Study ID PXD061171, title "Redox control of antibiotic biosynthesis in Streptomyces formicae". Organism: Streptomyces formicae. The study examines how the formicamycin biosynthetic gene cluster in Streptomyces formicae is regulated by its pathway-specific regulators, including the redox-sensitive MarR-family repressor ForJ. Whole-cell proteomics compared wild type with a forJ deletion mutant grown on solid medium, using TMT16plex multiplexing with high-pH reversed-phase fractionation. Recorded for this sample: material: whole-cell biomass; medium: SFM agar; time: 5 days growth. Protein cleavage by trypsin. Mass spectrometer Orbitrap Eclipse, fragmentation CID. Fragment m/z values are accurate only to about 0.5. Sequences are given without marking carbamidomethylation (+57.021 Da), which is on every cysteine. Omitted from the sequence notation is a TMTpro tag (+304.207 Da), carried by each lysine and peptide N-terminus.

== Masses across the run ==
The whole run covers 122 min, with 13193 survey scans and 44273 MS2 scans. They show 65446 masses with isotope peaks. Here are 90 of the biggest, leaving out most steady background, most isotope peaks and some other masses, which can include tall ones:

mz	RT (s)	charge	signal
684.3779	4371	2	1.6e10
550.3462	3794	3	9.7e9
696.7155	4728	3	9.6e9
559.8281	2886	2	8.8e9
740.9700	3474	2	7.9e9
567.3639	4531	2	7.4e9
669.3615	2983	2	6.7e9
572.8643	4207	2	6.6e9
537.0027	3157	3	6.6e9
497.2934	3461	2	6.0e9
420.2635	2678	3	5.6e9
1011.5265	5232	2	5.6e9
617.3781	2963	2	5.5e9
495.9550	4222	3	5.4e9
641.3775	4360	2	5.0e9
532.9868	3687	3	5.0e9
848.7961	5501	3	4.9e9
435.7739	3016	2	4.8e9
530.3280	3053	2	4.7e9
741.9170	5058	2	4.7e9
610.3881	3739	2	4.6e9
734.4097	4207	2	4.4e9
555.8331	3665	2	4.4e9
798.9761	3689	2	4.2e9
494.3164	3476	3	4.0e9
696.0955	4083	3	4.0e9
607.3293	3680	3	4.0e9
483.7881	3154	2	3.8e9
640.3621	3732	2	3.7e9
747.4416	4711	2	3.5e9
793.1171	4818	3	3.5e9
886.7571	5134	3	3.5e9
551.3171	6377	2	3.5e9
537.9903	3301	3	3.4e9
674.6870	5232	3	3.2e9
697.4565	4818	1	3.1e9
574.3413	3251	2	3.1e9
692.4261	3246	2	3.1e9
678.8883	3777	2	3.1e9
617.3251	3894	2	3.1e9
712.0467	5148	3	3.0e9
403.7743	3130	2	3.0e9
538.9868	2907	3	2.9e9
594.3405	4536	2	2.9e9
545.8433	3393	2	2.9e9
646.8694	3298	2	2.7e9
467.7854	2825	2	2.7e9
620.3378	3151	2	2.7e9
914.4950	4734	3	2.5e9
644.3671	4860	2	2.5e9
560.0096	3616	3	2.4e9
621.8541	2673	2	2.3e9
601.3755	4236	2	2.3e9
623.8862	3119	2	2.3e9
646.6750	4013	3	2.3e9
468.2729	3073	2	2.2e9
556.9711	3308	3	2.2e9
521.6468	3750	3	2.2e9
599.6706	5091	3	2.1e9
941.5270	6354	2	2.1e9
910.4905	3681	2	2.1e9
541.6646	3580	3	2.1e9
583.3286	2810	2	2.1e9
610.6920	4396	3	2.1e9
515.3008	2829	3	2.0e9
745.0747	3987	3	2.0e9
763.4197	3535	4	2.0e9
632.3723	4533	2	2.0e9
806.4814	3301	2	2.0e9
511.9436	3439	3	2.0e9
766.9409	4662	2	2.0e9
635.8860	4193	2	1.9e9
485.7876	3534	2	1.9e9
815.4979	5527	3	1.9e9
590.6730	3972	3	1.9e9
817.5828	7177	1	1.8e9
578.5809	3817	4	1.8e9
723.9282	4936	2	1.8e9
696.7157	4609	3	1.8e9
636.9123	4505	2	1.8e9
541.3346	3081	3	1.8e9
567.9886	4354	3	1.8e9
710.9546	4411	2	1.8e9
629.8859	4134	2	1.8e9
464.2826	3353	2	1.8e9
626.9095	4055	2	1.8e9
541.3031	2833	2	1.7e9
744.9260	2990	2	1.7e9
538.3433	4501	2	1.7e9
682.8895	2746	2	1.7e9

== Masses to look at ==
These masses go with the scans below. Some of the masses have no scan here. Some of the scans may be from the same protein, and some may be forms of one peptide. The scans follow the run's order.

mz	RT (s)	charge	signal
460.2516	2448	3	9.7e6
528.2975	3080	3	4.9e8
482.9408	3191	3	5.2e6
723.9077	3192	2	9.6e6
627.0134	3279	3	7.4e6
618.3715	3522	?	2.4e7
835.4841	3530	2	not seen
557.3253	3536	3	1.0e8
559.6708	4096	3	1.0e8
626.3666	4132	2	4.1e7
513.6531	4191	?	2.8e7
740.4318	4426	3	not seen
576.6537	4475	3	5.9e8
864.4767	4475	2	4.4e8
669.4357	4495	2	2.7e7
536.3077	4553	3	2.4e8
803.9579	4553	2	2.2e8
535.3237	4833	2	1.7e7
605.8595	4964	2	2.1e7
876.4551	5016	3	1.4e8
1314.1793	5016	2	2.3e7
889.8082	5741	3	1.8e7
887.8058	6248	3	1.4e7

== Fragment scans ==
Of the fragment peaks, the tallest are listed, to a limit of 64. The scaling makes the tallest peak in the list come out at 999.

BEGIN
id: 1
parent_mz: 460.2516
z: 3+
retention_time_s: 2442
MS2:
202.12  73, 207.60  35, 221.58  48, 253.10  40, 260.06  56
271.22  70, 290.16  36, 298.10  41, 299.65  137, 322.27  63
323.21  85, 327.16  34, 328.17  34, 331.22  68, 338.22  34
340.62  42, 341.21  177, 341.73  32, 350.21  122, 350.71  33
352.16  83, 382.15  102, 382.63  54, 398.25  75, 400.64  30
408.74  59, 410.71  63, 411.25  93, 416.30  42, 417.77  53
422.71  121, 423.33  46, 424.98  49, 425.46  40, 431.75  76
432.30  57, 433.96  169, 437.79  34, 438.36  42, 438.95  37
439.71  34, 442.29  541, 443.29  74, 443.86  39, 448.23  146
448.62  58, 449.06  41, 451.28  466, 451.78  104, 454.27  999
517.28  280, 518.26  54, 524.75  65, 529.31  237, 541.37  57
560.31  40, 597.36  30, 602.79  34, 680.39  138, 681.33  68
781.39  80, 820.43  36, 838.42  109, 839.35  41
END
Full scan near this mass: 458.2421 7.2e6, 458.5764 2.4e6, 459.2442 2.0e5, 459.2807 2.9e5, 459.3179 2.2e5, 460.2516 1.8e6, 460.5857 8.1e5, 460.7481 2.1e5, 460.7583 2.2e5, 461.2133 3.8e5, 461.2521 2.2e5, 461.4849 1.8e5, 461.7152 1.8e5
Plausible peptides:
- HVGTYGEVGR	very strong
Protein: Putative phosphinothricin N-acetyltransferase (KY5_3412, A0A291Q9F5)
Assignments: b3^2 = 299.65, y3 = 331.22, b4^2 = 350.21, y7-H2O^2 = 382.15, b5-H2O^2 = 422.71, b5^2 = 431.75, b1 = 442.29, b6-H2O^2 = 451.28, precursor-H2O^3 = 454.27, y5 = 517.28, y5 M+1 = 518.26, b7^2 = 524.75, b2 = 541.37, b9^2 = 602.79, y6 = 680.39, y7 = 781.39, y8 = 838.42, y8 M+1 = 839.35

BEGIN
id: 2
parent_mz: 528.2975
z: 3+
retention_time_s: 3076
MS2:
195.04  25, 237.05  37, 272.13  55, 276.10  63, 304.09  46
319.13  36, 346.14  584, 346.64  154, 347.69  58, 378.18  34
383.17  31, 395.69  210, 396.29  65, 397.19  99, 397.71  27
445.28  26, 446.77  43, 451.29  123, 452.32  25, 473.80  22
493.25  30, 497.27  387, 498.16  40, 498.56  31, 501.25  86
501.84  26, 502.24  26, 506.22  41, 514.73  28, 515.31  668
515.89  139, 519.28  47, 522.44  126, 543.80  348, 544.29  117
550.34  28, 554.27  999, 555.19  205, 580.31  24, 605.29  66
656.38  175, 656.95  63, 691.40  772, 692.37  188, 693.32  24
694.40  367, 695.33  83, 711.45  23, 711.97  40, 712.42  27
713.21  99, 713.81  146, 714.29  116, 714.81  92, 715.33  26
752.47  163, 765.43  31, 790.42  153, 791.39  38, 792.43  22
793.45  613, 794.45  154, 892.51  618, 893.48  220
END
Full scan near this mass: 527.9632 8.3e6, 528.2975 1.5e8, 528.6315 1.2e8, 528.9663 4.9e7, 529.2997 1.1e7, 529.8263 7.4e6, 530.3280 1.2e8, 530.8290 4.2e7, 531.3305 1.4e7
Plausible peptides:
- FAGGGVVHGPQPR	very strong
Protein: Large ribosomal subunit protein uL4 (rplD, A0A291QEB1)
Assignments: y2 = 272.13, y6^2 = 346.14, y3-NH3 = 383.17, y7^2 = 395.69, b6^2 = 397.19, y8^2 = 445.28, b7^2 = 446.77, y9^2 = 473.80, y4 = 497.27, y4 M+1 = 498.16, b8^2 = 515.31, b9^2 = 543.80, y5 = 554.27, y5 M+1 = 555.19, b3 = 580.31, b11^2 = 656.38, y6 = 691.40, y6 M+1 = 692.37, b5 = 694.40, b5 M+1 = 695.33, y7 = 790.42, y7 M+1 = 791.39, b6 = 793.45, b6 M+1 = 794.45, b7 = 892.51, b7 M+1 = 893.48

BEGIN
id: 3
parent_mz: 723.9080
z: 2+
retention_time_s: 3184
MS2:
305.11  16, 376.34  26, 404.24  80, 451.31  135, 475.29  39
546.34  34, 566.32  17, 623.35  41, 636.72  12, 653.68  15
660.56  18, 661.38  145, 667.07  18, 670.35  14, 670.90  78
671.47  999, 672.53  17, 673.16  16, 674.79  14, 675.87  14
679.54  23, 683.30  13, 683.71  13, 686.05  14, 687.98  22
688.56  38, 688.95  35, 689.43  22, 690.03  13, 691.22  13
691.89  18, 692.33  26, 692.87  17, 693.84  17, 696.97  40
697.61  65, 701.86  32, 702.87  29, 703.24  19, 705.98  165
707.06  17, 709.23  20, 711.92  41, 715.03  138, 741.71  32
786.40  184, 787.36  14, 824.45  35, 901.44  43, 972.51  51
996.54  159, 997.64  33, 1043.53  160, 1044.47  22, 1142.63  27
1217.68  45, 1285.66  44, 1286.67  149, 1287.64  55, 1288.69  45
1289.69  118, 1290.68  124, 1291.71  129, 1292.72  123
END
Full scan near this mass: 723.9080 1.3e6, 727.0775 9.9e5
Plausible peptides:
- VAADYGDK	very strong
Protein: Putative secreted solute-binding protein (KY5_6176, A0A291QI87)
Assignments: a1 = 376.34, b1 = 404.24, y1 = 451.31, b2 = 475.29, b3 = 546.34, y2 = 566.32, y3 = 623.35, b4 = 661.38, precursor-H2O^2 = 715.03, y4 = 786.40, y4 M+1 = 787.36, b5 = 824.45, y5 = 901.44, y6 = 972.51, b7 = 996.54, b7 M+1 = 997.64, y7 = 1043.53, y7 M+1 = 1044.47

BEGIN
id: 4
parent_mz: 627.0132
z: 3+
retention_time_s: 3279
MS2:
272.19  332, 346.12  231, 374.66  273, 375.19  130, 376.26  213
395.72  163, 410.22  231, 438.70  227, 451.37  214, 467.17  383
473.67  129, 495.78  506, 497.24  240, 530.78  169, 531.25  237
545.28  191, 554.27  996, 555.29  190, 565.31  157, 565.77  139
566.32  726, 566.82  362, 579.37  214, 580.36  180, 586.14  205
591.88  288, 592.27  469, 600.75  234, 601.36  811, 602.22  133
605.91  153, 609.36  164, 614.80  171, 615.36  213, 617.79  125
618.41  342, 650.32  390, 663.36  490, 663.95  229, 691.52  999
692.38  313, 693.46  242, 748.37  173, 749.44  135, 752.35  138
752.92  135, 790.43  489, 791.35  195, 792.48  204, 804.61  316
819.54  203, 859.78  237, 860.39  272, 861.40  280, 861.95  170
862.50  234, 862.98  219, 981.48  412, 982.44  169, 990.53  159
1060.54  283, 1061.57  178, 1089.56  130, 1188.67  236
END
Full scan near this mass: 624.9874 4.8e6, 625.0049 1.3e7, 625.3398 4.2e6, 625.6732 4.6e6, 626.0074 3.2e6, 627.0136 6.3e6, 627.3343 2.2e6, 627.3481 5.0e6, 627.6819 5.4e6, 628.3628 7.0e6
Against scan 2, the neutral mass is about 296.15 Da heavier. The peaks in common include that scan's y2, y4, y5, y7, y7^2 and y9^2. Shifted by that mass, divided by the ion's charge: that scan's b5 to 990.53 (b8 here), b6 to 1089.56 (b9 here), b6^2 to 545.28 (b9^2 here), b7 to 1188.67 (b10 here), b8^2 to 663.36 (b11^2 here).
Plausible peptides:
- APQFAGGGVVHGPQPR	very strong
Protein: Large ribosomal subunit protein uL4 (rplD, A0A291QEB1)
Assignments: y2 = 272.19, b1 = 376.26, y7^2 = 395.72, y9^2 = 473.67, b8^2 = 495.78, y4 = 497.24, y11^2 = 531.25, b9^2 = 545.28, y5 = 554.27, y5 M+1 = 555.29, y12^2 = 566.32, b3 = 601.36, b3 M+1 = 602.22, b11^2 = 663.36, b4 = 748.37, y15^2 = 752.35, y7 = 790.43, y7 M+1 = 791.35, b14^2 = 804.61, b5 = 819.54, b8 = 990.53, y11 = 1060.54, y11 M+1 = 1061.57, b9 = 1089.56, b10 = 1188.67

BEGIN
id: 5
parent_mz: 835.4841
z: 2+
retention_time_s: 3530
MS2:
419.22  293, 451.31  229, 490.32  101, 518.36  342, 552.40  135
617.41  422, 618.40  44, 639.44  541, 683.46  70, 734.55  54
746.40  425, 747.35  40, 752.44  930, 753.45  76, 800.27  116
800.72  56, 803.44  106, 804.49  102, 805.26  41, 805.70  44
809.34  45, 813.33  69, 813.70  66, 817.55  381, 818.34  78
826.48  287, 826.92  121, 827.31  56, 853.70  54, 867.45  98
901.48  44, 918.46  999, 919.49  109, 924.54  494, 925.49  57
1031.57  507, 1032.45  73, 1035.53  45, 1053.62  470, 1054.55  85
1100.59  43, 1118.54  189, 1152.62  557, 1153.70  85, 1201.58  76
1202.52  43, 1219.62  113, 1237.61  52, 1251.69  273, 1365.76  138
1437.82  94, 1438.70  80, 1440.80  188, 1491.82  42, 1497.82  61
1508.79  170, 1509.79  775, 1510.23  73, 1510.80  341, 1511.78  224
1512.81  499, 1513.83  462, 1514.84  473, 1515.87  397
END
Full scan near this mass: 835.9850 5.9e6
Plausible peptides:
- NVVEGDISTK	very strong
Protein: Large ribosomal subunit protein uL4 (rplD, A0A291QEB1)
Assignments: b1 = 419.22, y1 = 451.31, a2 = 490.32, b2 = 518.36, y2 = 552.40, b3 = 617.41, b3 M+1 = 618.40, y3 = 639.44, y4-H2O = 734.55, b4 = 746.40, b4 M+1 = 747.35, y4 = 752.44, y4 M+1 = 753.45, b5 = 803.44, precursor-H2O^2 = 826.48, y5 = 867.45, b6-NH3 = 901.48, b6 = 918.46, b6 M+1 = 919.49, y6 = 924.54, y6 M+1 = 925.49, b7 = 1031.57, b7 M+1 = 1032.45, y7-H2O = 1035.53, y7 = 1053.62, y7 M+1 = 1054.55, b8-H2O = 1100.59, b8 = 1118.54, y8 = 1152.62, y8 M+1 = 1153.70, b9-H2O = 1201.58, b9 = 1219.62, y9 = 1251.69

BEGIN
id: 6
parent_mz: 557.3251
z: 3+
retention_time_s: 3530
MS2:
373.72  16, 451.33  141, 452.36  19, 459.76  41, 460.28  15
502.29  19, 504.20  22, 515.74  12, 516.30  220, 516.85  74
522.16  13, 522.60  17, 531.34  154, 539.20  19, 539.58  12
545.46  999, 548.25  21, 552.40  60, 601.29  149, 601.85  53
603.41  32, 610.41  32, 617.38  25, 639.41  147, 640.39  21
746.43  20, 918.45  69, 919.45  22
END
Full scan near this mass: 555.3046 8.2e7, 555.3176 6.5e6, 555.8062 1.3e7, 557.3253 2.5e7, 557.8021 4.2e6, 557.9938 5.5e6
The same neutral mass as scan 5, in a different charge state and at about the same time. The peaks in common include scan 5's b3, b4, b6, y1, y2 and y3.
Plausible peptides:
- NVVEGDISTK	strong
Protein: Large ribosomal subunit protein uL4 (rplD, A0A291QEB1)
Assignments: y1 = 451.33, y1 M+1 = 452.36, b6^2 = 459.76, b7^2 = 516.30, y2 = 552.40, b9-H2O^2 = 601.29, b9^2 = 610.41, b3 = 617.38, y3 = 639.41, y3 M+1 = 640.39, b4 = 746.43, b6 = 918.45, b6 M+1 = 919.45

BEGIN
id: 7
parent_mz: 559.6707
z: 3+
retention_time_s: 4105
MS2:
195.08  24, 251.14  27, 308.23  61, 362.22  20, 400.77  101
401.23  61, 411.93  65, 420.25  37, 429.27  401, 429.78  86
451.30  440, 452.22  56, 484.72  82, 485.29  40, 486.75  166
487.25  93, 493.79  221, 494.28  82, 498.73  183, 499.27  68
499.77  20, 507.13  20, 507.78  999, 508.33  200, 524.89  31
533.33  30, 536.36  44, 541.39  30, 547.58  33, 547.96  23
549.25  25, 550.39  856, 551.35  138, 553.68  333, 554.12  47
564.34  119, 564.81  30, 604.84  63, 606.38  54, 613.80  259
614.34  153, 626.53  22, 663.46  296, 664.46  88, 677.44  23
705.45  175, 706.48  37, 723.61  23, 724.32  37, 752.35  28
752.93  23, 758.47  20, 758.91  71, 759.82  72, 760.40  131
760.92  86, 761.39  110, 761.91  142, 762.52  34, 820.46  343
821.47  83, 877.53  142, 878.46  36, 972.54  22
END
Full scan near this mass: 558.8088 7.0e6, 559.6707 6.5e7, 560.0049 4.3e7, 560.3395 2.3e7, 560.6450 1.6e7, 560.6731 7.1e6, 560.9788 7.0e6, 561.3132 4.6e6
Plausible peptides:
- GPFVDGHLVK	very strong
Protein: Small ribosomal subunit protein uS19 (rpsS, A0A291QE89)
Assignments: b1 = 362.22, y4^2 = 400.77, y5^2 = 429.27, y1 = 451.30, y1 M+1 = 452.22, y6^2 = 486.75, b7-H2O^2 = 498.73, b7^2 = 507.78, y2-NH3 = 533.33, y7^2 = 536.36, y2 = 550.39, y2 M+1 = 551.35, precursor-H2O^3 = 553.68, b8^2 = 564.34, b3 = 606.38, b9^2 = 613.80, y3 = 663.46, y3 M+1 = 664.46, a4 = 677.44, b4 = 705.45, b4 M+1 = 706.48, b5 = 820.46, b5 M+1 = 821.47, b6 = 877.53, b6 M+1 = 878.46, y6 = 972.54

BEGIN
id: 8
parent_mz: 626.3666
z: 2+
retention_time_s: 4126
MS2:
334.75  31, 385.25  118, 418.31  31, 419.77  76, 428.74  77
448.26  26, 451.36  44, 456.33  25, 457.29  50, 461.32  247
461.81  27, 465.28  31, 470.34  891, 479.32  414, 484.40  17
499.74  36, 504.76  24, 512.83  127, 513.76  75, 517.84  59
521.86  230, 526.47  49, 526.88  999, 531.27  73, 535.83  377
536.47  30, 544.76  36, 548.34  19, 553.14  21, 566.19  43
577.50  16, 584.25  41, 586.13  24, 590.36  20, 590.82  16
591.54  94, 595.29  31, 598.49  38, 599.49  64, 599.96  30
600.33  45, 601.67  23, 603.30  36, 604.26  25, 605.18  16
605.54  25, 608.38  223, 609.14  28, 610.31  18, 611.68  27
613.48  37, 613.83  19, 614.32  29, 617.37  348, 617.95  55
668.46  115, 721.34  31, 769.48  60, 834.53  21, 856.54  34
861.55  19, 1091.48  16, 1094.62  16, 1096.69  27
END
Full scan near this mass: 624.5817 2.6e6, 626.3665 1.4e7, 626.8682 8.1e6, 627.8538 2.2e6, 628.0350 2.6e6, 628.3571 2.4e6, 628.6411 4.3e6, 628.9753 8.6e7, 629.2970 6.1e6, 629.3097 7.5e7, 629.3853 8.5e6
Plausible peptides:
- IIHTSTLY	very strong
Protein: alanine--glyoxylate transaminase (KY5_6702, A0A291QIU6)
Assignments: b4^2 = 385.25, b1 = 418.31, y4-H2O = 465.28, b6^2 = 479.32, b2 = 531.27, b7^2 = 535.83, y5-H2O = 566.19, y5 = 584.25, precursor-H2O^2 = 617.37, b3 = 668.46, y6 = 721.34, b4 = 769.48, y7 = 834.53, b5 = 856.54

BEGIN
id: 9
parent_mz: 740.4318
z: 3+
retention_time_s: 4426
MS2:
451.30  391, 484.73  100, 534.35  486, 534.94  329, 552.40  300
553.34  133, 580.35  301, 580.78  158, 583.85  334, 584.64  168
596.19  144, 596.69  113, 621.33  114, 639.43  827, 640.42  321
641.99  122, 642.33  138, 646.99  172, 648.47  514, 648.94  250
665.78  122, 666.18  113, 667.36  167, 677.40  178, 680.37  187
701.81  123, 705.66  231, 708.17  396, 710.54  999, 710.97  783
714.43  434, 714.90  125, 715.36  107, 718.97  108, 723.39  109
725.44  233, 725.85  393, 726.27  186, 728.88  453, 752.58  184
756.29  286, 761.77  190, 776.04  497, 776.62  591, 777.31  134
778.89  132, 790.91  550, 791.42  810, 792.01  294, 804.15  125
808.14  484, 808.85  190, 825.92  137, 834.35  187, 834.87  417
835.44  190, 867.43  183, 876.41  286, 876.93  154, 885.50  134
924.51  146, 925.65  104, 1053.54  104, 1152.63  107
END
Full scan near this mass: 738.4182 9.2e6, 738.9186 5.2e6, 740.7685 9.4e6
Against scan 5, the neutral mass is about 549.32 Da heavier. The peaks in common include that scan's y1, y2, y3, y4, y5, y6, y7 and y8.
Plausible peptides:
- IHVVTNVVEGDISTK	very strong
Protein: Large ribosomal subunit protein uL4 (rplD, A0A291QEB1)
Assignments: y1 = 451.30, b7^2 = 534.35, y2 = 552.40, y2 M+1 = 553.34, b8^2 = 583.85, y3 = 639.43, y3 M+1 = 640.42, b9^2 = 648.47, y4 = 752.58, b12^2 = 791.42, b13^2 = 834.87, y5 = 867.43, y6 = 924.51, y6 M+1 = 925.65, y7 = 1053.54, y8 = 1152.63

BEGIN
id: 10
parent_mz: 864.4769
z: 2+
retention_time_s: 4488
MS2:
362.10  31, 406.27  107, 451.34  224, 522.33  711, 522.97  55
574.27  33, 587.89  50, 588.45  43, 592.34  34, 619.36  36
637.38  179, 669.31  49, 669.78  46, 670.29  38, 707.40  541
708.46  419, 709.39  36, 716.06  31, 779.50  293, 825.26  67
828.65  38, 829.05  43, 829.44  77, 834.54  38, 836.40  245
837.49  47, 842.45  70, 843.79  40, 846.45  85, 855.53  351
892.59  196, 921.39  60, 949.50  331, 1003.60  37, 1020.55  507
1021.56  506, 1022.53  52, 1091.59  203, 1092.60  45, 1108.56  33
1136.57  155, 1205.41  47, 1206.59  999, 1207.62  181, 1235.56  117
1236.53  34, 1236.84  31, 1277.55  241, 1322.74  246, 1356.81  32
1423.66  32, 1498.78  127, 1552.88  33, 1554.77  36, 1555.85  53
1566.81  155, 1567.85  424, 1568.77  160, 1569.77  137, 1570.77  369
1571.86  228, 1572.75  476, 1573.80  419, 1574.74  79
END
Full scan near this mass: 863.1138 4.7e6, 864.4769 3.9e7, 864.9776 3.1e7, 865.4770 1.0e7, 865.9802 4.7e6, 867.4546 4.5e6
Plausible peptides:
- TWDELAADAK	very strong
Protein: Putative secreted solute-binding protein (KY5_6176, A0A291QI87)
Assignments: b1 = 406.27, y1 = 451.34, y2 = 522.33, b2-H2O = 574.27, b2 = 592.34, y3-H2O = 619.36, y3 = 637.38, b3 = 707.40, y4 = 708.46, y4 M+1 = 709.39, y5 = 779.50, b4 = 836.40, b4 M+1 = 837.49, precursor-H2O^2 = 855.53, y6 = 892.59, b5 = 949.50, y7-H2O = 1003.60, b6 = 1020.55, y7 = 1021.56, y7 M+1 = 1022.53, b7 = 1091.59, b7 M+1 = 1092.60, y8 = 1136.57, b8 = 1206.59, b8 M+1 = 1207.62, b9 = 1277.55, y9 = 1322.74

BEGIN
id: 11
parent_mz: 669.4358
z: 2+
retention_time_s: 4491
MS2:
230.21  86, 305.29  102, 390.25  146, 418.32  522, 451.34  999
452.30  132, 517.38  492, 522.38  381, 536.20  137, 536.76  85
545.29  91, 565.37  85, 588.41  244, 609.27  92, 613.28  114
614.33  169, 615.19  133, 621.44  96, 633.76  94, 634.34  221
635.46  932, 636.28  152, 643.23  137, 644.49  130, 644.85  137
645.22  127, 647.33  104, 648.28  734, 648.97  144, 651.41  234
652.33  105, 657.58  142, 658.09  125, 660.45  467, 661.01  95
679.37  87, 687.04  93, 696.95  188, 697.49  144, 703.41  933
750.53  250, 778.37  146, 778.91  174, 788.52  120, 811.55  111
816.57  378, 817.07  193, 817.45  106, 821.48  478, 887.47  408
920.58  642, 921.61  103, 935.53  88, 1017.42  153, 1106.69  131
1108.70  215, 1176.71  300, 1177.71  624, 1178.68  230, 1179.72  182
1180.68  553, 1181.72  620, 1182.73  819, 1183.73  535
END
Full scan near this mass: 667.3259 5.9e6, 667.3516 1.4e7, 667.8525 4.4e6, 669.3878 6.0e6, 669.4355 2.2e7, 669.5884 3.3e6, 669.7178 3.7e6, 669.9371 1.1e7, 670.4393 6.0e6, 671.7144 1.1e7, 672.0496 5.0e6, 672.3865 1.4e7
Plausible peptides:
- LVADLAK	very strong
Protein: Oxidoreductase, aldo/keto reductase family (KY5_6597c, A0A291QJJ9)
Assignments: a1 = 390.25, b1 = 418.32, y1 = 451.34, y1 M+1 = 452.30, b2 = 517.38, y2 = 522.38, b3 = 588.41, y3 = 635.46, y3 M+1 = 636.28, precursor-H2O^2 = 660.45, b4 = 703.41, y4 = 750.53, a5 = 788.52, b5 = 816.57, y5 = 821.48, b6 = 887.47, y6 = 920.58, y6 M+1 = 921.61

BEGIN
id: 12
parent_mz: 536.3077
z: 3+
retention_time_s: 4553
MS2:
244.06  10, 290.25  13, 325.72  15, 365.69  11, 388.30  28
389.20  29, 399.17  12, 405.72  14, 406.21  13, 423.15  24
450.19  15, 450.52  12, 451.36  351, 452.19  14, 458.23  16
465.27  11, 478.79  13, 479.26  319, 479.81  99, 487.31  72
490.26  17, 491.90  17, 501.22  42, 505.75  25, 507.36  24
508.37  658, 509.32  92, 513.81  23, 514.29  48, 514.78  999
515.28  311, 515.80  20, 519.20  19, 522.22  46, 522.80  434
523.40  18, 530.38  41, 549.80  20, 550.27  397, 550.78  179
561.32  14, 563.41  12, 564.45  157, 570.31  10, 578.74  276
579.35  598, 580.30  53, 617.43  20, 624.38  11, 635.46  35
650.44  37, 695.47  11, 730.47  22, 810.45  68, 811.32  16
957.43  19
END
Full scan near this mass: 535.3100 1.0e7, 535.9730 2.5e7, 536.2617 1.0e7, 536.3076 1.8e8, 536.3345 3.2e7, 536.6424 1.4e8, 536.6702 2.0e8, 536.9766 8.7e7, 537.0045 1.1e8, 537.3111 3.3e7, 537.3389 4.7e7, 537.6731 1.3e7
Plausible peptides:
- TAFADFAAGK	very strong
Protein: Putative secreted solute-binding protein (KY5_6176, A0A291QI87)
Assignments: y1 = 451.36, y1 M+1 = 452.19, b6^2 = 479.26, b7-H2O^2 = 505.75, y2 = 508.37, y2 M+1 = 509.32, b7^2 = 514.78, precursor-H2O^3 = 530.38, b8^2 = 550.27, b9^2 = 578.74, y3 = 579.35, y3 M+1 = 580.30, y4 = 650.44, b5 = 810.45, b5 M+1 = 811.32

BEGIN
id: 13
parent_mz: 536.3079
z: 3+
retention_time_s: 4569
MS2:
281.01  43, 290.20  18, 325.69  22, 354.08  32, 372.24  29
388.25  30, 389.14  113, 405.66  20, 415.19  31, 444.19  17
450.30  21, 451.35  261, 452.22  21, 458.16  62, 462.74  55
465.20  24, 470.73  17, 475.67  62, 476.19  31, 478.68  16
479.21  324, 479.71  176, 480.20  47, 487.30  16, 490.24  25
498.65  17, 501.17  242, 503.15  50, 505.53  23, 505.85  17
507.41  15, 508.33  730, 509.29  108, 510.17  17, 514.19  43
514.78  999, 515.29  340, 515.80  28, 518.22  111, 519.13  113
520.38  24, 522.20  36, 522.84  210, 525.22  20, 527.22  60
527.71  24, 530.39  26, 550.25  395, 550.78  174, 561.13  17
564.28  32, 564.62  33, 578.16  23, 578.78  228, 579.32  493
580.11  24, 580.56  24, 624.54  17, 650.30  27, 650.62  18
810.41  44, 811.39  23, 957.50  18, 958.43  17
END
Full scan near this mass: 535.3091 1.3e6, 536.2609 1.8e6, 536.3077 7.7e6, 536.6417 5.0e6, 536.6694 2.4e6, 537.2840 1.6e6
The same precursor as scan 12 and at about the same time. Recurring here: that scan's b6^2, b7^2, b8^2, b9^2, y1, y2, y3 and y4.
Plausible peptides:
- TAFADFAAGK	very strong
Protein: Putative secreted solute-binding protein (KY5_6176, A0A291QI87)
Assignments: y1 = 451.35, y1 M+1 = 452.22, b6^2 = 479.21, y2 = 508.33, y2 M+1 = 509.29, b7^2 = 514.78, b8^2 = 550.25, b9^2 = 578.78, y3 = 579.32, y4 = 650.30, b5 = 810.41, b5 M+1 = 811.39, b6 = 957.50

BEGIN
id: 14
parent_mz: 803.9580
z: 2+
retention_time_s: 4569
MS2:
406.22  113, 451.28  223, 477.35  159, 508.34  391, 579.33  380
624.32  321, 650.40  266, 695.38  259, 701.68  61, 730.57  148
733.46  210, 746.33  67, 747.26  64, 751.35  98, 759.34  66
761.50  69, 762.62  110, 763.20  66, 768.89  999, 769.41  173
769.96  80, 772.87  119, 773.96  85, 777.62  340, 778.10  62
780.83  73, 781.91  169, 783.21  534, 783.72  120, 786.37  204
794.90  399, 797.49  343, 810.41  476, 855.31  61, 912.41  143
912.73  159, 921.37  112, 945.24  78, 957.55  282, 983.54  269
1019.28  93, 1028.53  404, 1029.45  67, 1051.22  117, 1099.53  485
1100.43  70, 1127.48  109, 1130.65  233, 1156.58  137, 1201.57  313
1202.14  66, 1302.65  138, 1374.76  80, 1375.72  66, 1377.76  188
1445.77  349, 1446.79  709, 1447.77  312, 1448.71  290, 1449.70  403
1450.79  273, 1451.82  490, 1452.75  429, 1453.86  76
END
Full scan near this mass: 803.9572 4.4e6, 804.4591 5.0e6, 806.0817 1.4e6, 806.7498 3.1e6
The same neutral mass as scan 12, in a different charge state and at about the same time. The peaks in common include scan 12's b5, y1, y2, y3 and y4.
Plausible peptides:
- TAFADFAAGK	very strong
Protein: Putative secreted solute-binding protein (KY5_6176, A0A291QI87)
Assignments: b1 = 406.22, y1 = 451.28, b2 = 477.35, y2 = 508.34, y3 = 579.33, b3 = 624.32, y4 = 650.40, b4 = 695.38, precursor-H2O^2 = 794.90, y5 = 797.49, b5 = 810.41, y6 = 912.41, b6 = 957.55, y7 = 983.54, b7 = 1028.53, b7 M+1 = 1029.45, b8 = 1099.53, b8 M+1 = 1100.43, y8 = 1130.65, b9 = 1156.58, y9 = 1201.57

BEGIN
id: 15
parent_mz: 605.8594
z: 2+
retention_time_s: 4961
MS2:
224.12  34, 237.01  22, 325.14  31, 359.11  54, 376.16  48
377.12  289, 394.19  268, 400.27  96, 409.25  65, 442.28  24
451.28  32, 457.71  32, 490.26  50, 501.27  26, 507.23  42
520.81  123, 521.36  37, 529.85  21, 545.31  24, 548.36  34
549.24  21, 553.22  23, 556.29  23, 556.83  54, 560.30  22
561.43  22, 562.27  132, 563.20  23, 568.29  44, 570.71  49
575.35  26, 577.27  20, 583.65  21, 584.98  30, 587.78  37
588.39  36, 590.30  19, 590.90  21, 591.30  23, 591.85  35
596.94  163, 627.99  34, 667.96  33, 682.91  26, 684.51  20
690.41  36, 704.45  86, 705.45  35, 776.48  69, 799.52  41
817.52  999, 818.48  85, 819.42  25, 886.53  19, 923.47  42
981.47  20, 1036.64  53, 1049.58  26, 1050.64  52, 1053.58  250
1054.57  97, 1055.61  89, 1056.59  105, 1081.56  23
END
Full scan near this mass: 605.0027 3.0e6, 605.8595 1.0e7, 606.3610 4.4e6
Plausible peptides:
- SELAAFLR	strong
Protein: DNA-binding protein (KY5_2697, A0A291Q8A4)
Assignments: b2 = 521.36, y5-NH3 = 560.30, y5 = 577.27, precursor-H2O^2 = 596.94, y6 = 690.41, b5 = 776.48, b6 = 923.47, b7 = 1036.64

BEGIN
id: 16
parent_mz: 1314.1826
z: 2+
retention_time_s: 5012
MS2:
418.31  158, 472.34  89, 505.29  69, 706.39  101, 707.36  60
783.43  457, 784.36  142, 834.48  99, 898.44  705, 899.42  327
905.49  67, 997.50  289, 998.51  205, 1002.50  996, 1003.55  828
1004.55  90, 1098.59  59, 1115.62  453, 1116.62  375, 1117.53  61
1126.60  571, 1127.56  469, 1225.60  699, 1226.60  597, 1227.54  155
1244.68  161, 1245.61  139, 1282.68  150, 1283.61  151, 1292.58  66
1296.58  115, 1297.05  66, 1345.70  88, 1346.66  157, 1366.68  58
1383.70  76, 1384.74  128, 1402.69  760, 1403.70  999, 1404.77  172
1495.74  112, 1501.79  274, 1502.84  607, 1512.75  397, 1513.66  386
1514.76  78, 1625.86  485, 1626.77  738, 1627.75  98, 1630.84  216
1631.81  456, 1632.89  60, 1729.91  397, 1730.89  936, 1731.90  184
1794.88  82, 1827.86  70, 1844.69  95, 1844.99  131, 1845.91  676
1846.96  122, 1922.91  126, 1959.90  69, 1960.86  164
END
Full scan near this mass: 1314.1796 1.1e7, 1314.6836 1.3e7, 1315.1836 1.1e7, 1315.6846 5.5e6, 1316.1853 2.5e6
Plausible peptides:
- ISYDDVEVGTELPAQSFPVTR	very strong
Protein: MaoC family protein (KY5_4770, A0A291QDZ2)
Assignments: b1 = 418.31, y4 = 472.34, b2 = 505.29, y6 = 706.39, y6 M+1 = 707.36, b4 = 783.43, b4 M+1 = 784.36, y7 = 834.48, b5 = 898.44, b5 M+1 = 899.42, y8 = 905.49, b6 = 997.50, b6 M+1 = 998.51, y9 = 1002.50, y10 = 1115.62, y10 M+1 = 1116.62, b7 = 1126.60, b7 M+1 = 1127.56, b8 = 1225.60, b8 M+1 = 1226.60, y11 = 1244.68, y11 M+1 = 1245.61, b9 = 1282.68, b9 M+1 = 1283.61, y12 = 1345.70, b10-NH3 = 1366.68, b10 = 1383.70, y13-H2O = 1384.74, y13 = 1402.69, b11-NH3 = 1495.74, y14 = 1501.79, b11 = 1512.75, b11 M+1 = 1513.66, b12 = 1625.86, y15 = 1630.84, y16 = 1729.91, y17-NH3 = 1827.86, y17 = 1844.99, y18 = 1959.90

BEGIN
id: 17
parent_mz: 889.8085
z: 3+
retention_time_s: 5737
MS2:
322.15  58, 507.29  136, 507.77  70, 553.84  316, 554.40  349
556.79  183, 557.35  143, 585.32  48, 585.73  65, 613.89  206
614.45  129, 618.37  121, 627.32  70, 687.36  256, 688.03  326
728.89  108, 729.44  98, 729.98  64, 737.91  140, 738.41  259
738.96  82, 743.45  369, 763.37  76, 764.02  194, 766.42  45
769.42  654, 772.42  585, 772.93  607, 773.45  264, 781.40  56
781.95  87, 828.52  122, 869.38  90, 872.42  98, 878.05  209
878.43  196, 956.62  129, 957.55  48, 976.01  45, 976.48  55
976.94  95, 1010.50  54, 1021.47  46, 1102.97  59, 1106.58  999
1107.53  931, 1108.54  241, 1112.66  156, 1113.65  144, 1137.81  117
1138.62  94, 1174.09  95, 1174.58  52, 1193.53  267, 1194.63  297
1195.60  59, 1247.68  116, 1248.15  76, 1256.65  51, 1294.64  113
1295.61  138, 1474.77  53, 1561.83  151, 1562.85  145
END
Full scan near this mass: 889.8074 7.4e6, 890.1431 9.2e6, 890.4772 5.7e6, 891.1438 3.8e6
Plausible peptides:
- IAEPIQGVGGFTSPPDGLYAAFR	strong
Protein: alanine--glyoxylate transaminase (KY5_6702, A0A291QIU6)
Assignments: y2 = 322.15, b7^2 = 507.29, y10^2 = 553.84, b8^2 = 556.79, b9^2 = 585.32, b10^2 = 613.89, b3 = 618.37, y5 = 627.32, b11^2 or a4 = 687.36, b12-H2O^2 = 728.89, b12^2 = 738.41, y15-H2O^2 = 769.42, b13-H2O^2 = 772.42, b13^2 = 781.40, b5 = 828.52, b15-H2O^2 = 869.38, b15^2 = 878.43, b6 = 956.62, b6 M+1 = 957.55, y19^2 = 976.94, y10 = 1106.58, b8 = 1112.66, b21^2 = 1174.09, y11 = 1193.53, y12 = 1294.64, b12 = 1474.77, b13 = 1561.83, b13 M+1 = 1562.85

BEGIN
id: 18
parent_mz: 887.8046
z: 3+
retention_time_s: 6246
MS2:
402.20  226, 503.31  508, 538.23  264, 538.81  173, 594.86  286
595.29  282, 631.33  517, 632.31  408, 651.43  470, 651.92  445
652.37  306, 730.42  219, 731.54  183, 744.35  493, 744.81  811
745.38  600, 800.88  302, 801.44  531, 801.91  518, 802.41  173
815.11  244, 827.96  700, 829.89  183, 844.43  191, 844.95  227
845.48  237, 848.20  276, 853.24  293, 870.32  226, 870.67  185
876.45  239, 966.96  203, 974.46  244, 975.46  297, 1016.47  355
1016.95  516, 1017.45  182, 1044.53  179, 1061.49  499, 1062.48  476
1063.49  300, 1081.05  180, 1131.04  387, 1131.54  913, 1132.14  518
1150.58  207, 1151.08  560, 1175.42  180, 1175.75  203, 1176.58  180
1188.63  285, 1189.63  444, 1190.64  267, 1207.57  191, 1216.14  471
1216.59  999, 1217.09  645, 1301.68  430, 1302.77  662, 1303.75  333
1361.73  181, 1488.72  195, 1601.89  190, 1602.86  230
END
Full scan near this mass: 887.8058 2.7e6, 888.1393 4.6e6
Plausible peptides:
- EVLDEQGILWISDEVQTGLGR	strong
Protein: alanine--glyoxylate transaminase (KY5_6702, A0A291QIU6)
Assignments: y4 = 402.20, y5 = 503.31, b8^2 = 594.86, y6 = 631.33, y7 = 730.42, b10^2 = 744.81, b11^2 = 801.44, b12^2 = 844.95, b14^2 = 966.96, y9 = 974.46, b15^2 = 1016.47, y10 = 1061.49, b17^2 = 1131.04, b8 = 1188.63, b9 = 1301.68

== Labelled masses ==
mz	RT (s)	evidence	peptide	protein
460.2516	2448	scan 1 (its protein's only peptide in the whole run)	HVGTYGEVGR	Putative phosphinothricin N-acetyltransferase (A0A291Q9F5) (rests on one peptide)
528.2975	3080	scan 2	FAGGGVVHGPQPR	rplD
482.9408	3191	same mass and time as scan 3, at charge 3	VAADYGDK	Putative secreted solute-binding protein (A0A291QI87)
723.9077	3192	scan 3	VAADYGDK	Putative secreted solute-binding protein (A0A291QI87)
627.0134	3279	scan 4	APQFAGGGVVHGPQPR	rplD
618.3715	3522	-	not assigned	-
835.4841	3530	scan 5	NVVEGDISTK	rplD
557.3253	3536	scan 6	NVVEGDISTK	rplD
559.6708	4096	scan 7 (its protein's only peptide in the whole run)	GPFVDGHLVK	rpsS (rests on one peptide)
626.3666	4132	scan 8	IIHTSTLY	alanine--glyoxylate transaminase (A0A291QIU6)
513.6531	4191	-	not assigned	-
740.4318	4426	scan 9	IHVVTNVVEGDISTK	rplD
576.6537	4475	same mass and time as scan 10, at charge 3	TWDELAADAK	Putative secreted solute-binding protein (A0A291QI87)
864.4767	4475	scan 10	TWDELAADAK	Putative secreted solute-binding protein (A0A291QI87)
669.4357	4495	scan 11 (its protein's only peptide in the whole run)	LVADLAK	Oxidoreductase, aldo/keto reductase family (A0A291QJJ9) (rests on one peptide)
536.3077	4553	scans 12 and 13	TAFADFAAGK	Putative secreted solute-binding protein (A0A291QI87)
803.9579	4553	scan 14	TAFADFAAGK	Putative secreted solute-binding protein (A0A291QI87)
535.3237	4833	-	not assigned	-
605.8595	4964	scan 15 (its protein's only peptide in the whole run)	SELAAFLR	DNA-binding protein (A0A291Q8A4) (rests on one peptide)
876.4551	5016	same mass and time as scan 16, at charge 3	ISYDDVEVGTELPAQSFPVTR	MaoC family protein (A0A291QDZ2)
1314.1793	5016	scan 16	ISYDDVEVGTELPAQSFPVTR	MaoC family protein (A0A291QDZ2)
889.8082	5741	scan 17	IAEPIQGVGGFTSPPDGLYAAFR	alanine--glyoxylate transaminase (A0A291QIU6)
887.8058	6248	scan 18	EVLDEQGILWISDEVQTGLGR	alanine--glyoxylate transaminase (A0A291QIU6)

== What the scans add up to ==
- Scans 2, 4, 5, 6 and 9: 4 peptides of Large ribosomal subunit protein uL4 (rplD, A0A291QEB1). These scans cover residues 81-96 and 124-138 of its 217 residues.
- Scans 3, 10, 12, 13 and 14: 3 peptides of Putative secreted solute-binding protein (KY5_6176, A0A291QI87). These scans cover residues 37-44, 169-178 and 256-265 of its 420 residues.
- Scans 8, 17 and 18: 3 peptides of alanine--glyoxylate transaminase (KY5_6702, A0A291QIU6). These scans cover residues 72-79 and 205-248 of its 429 residues.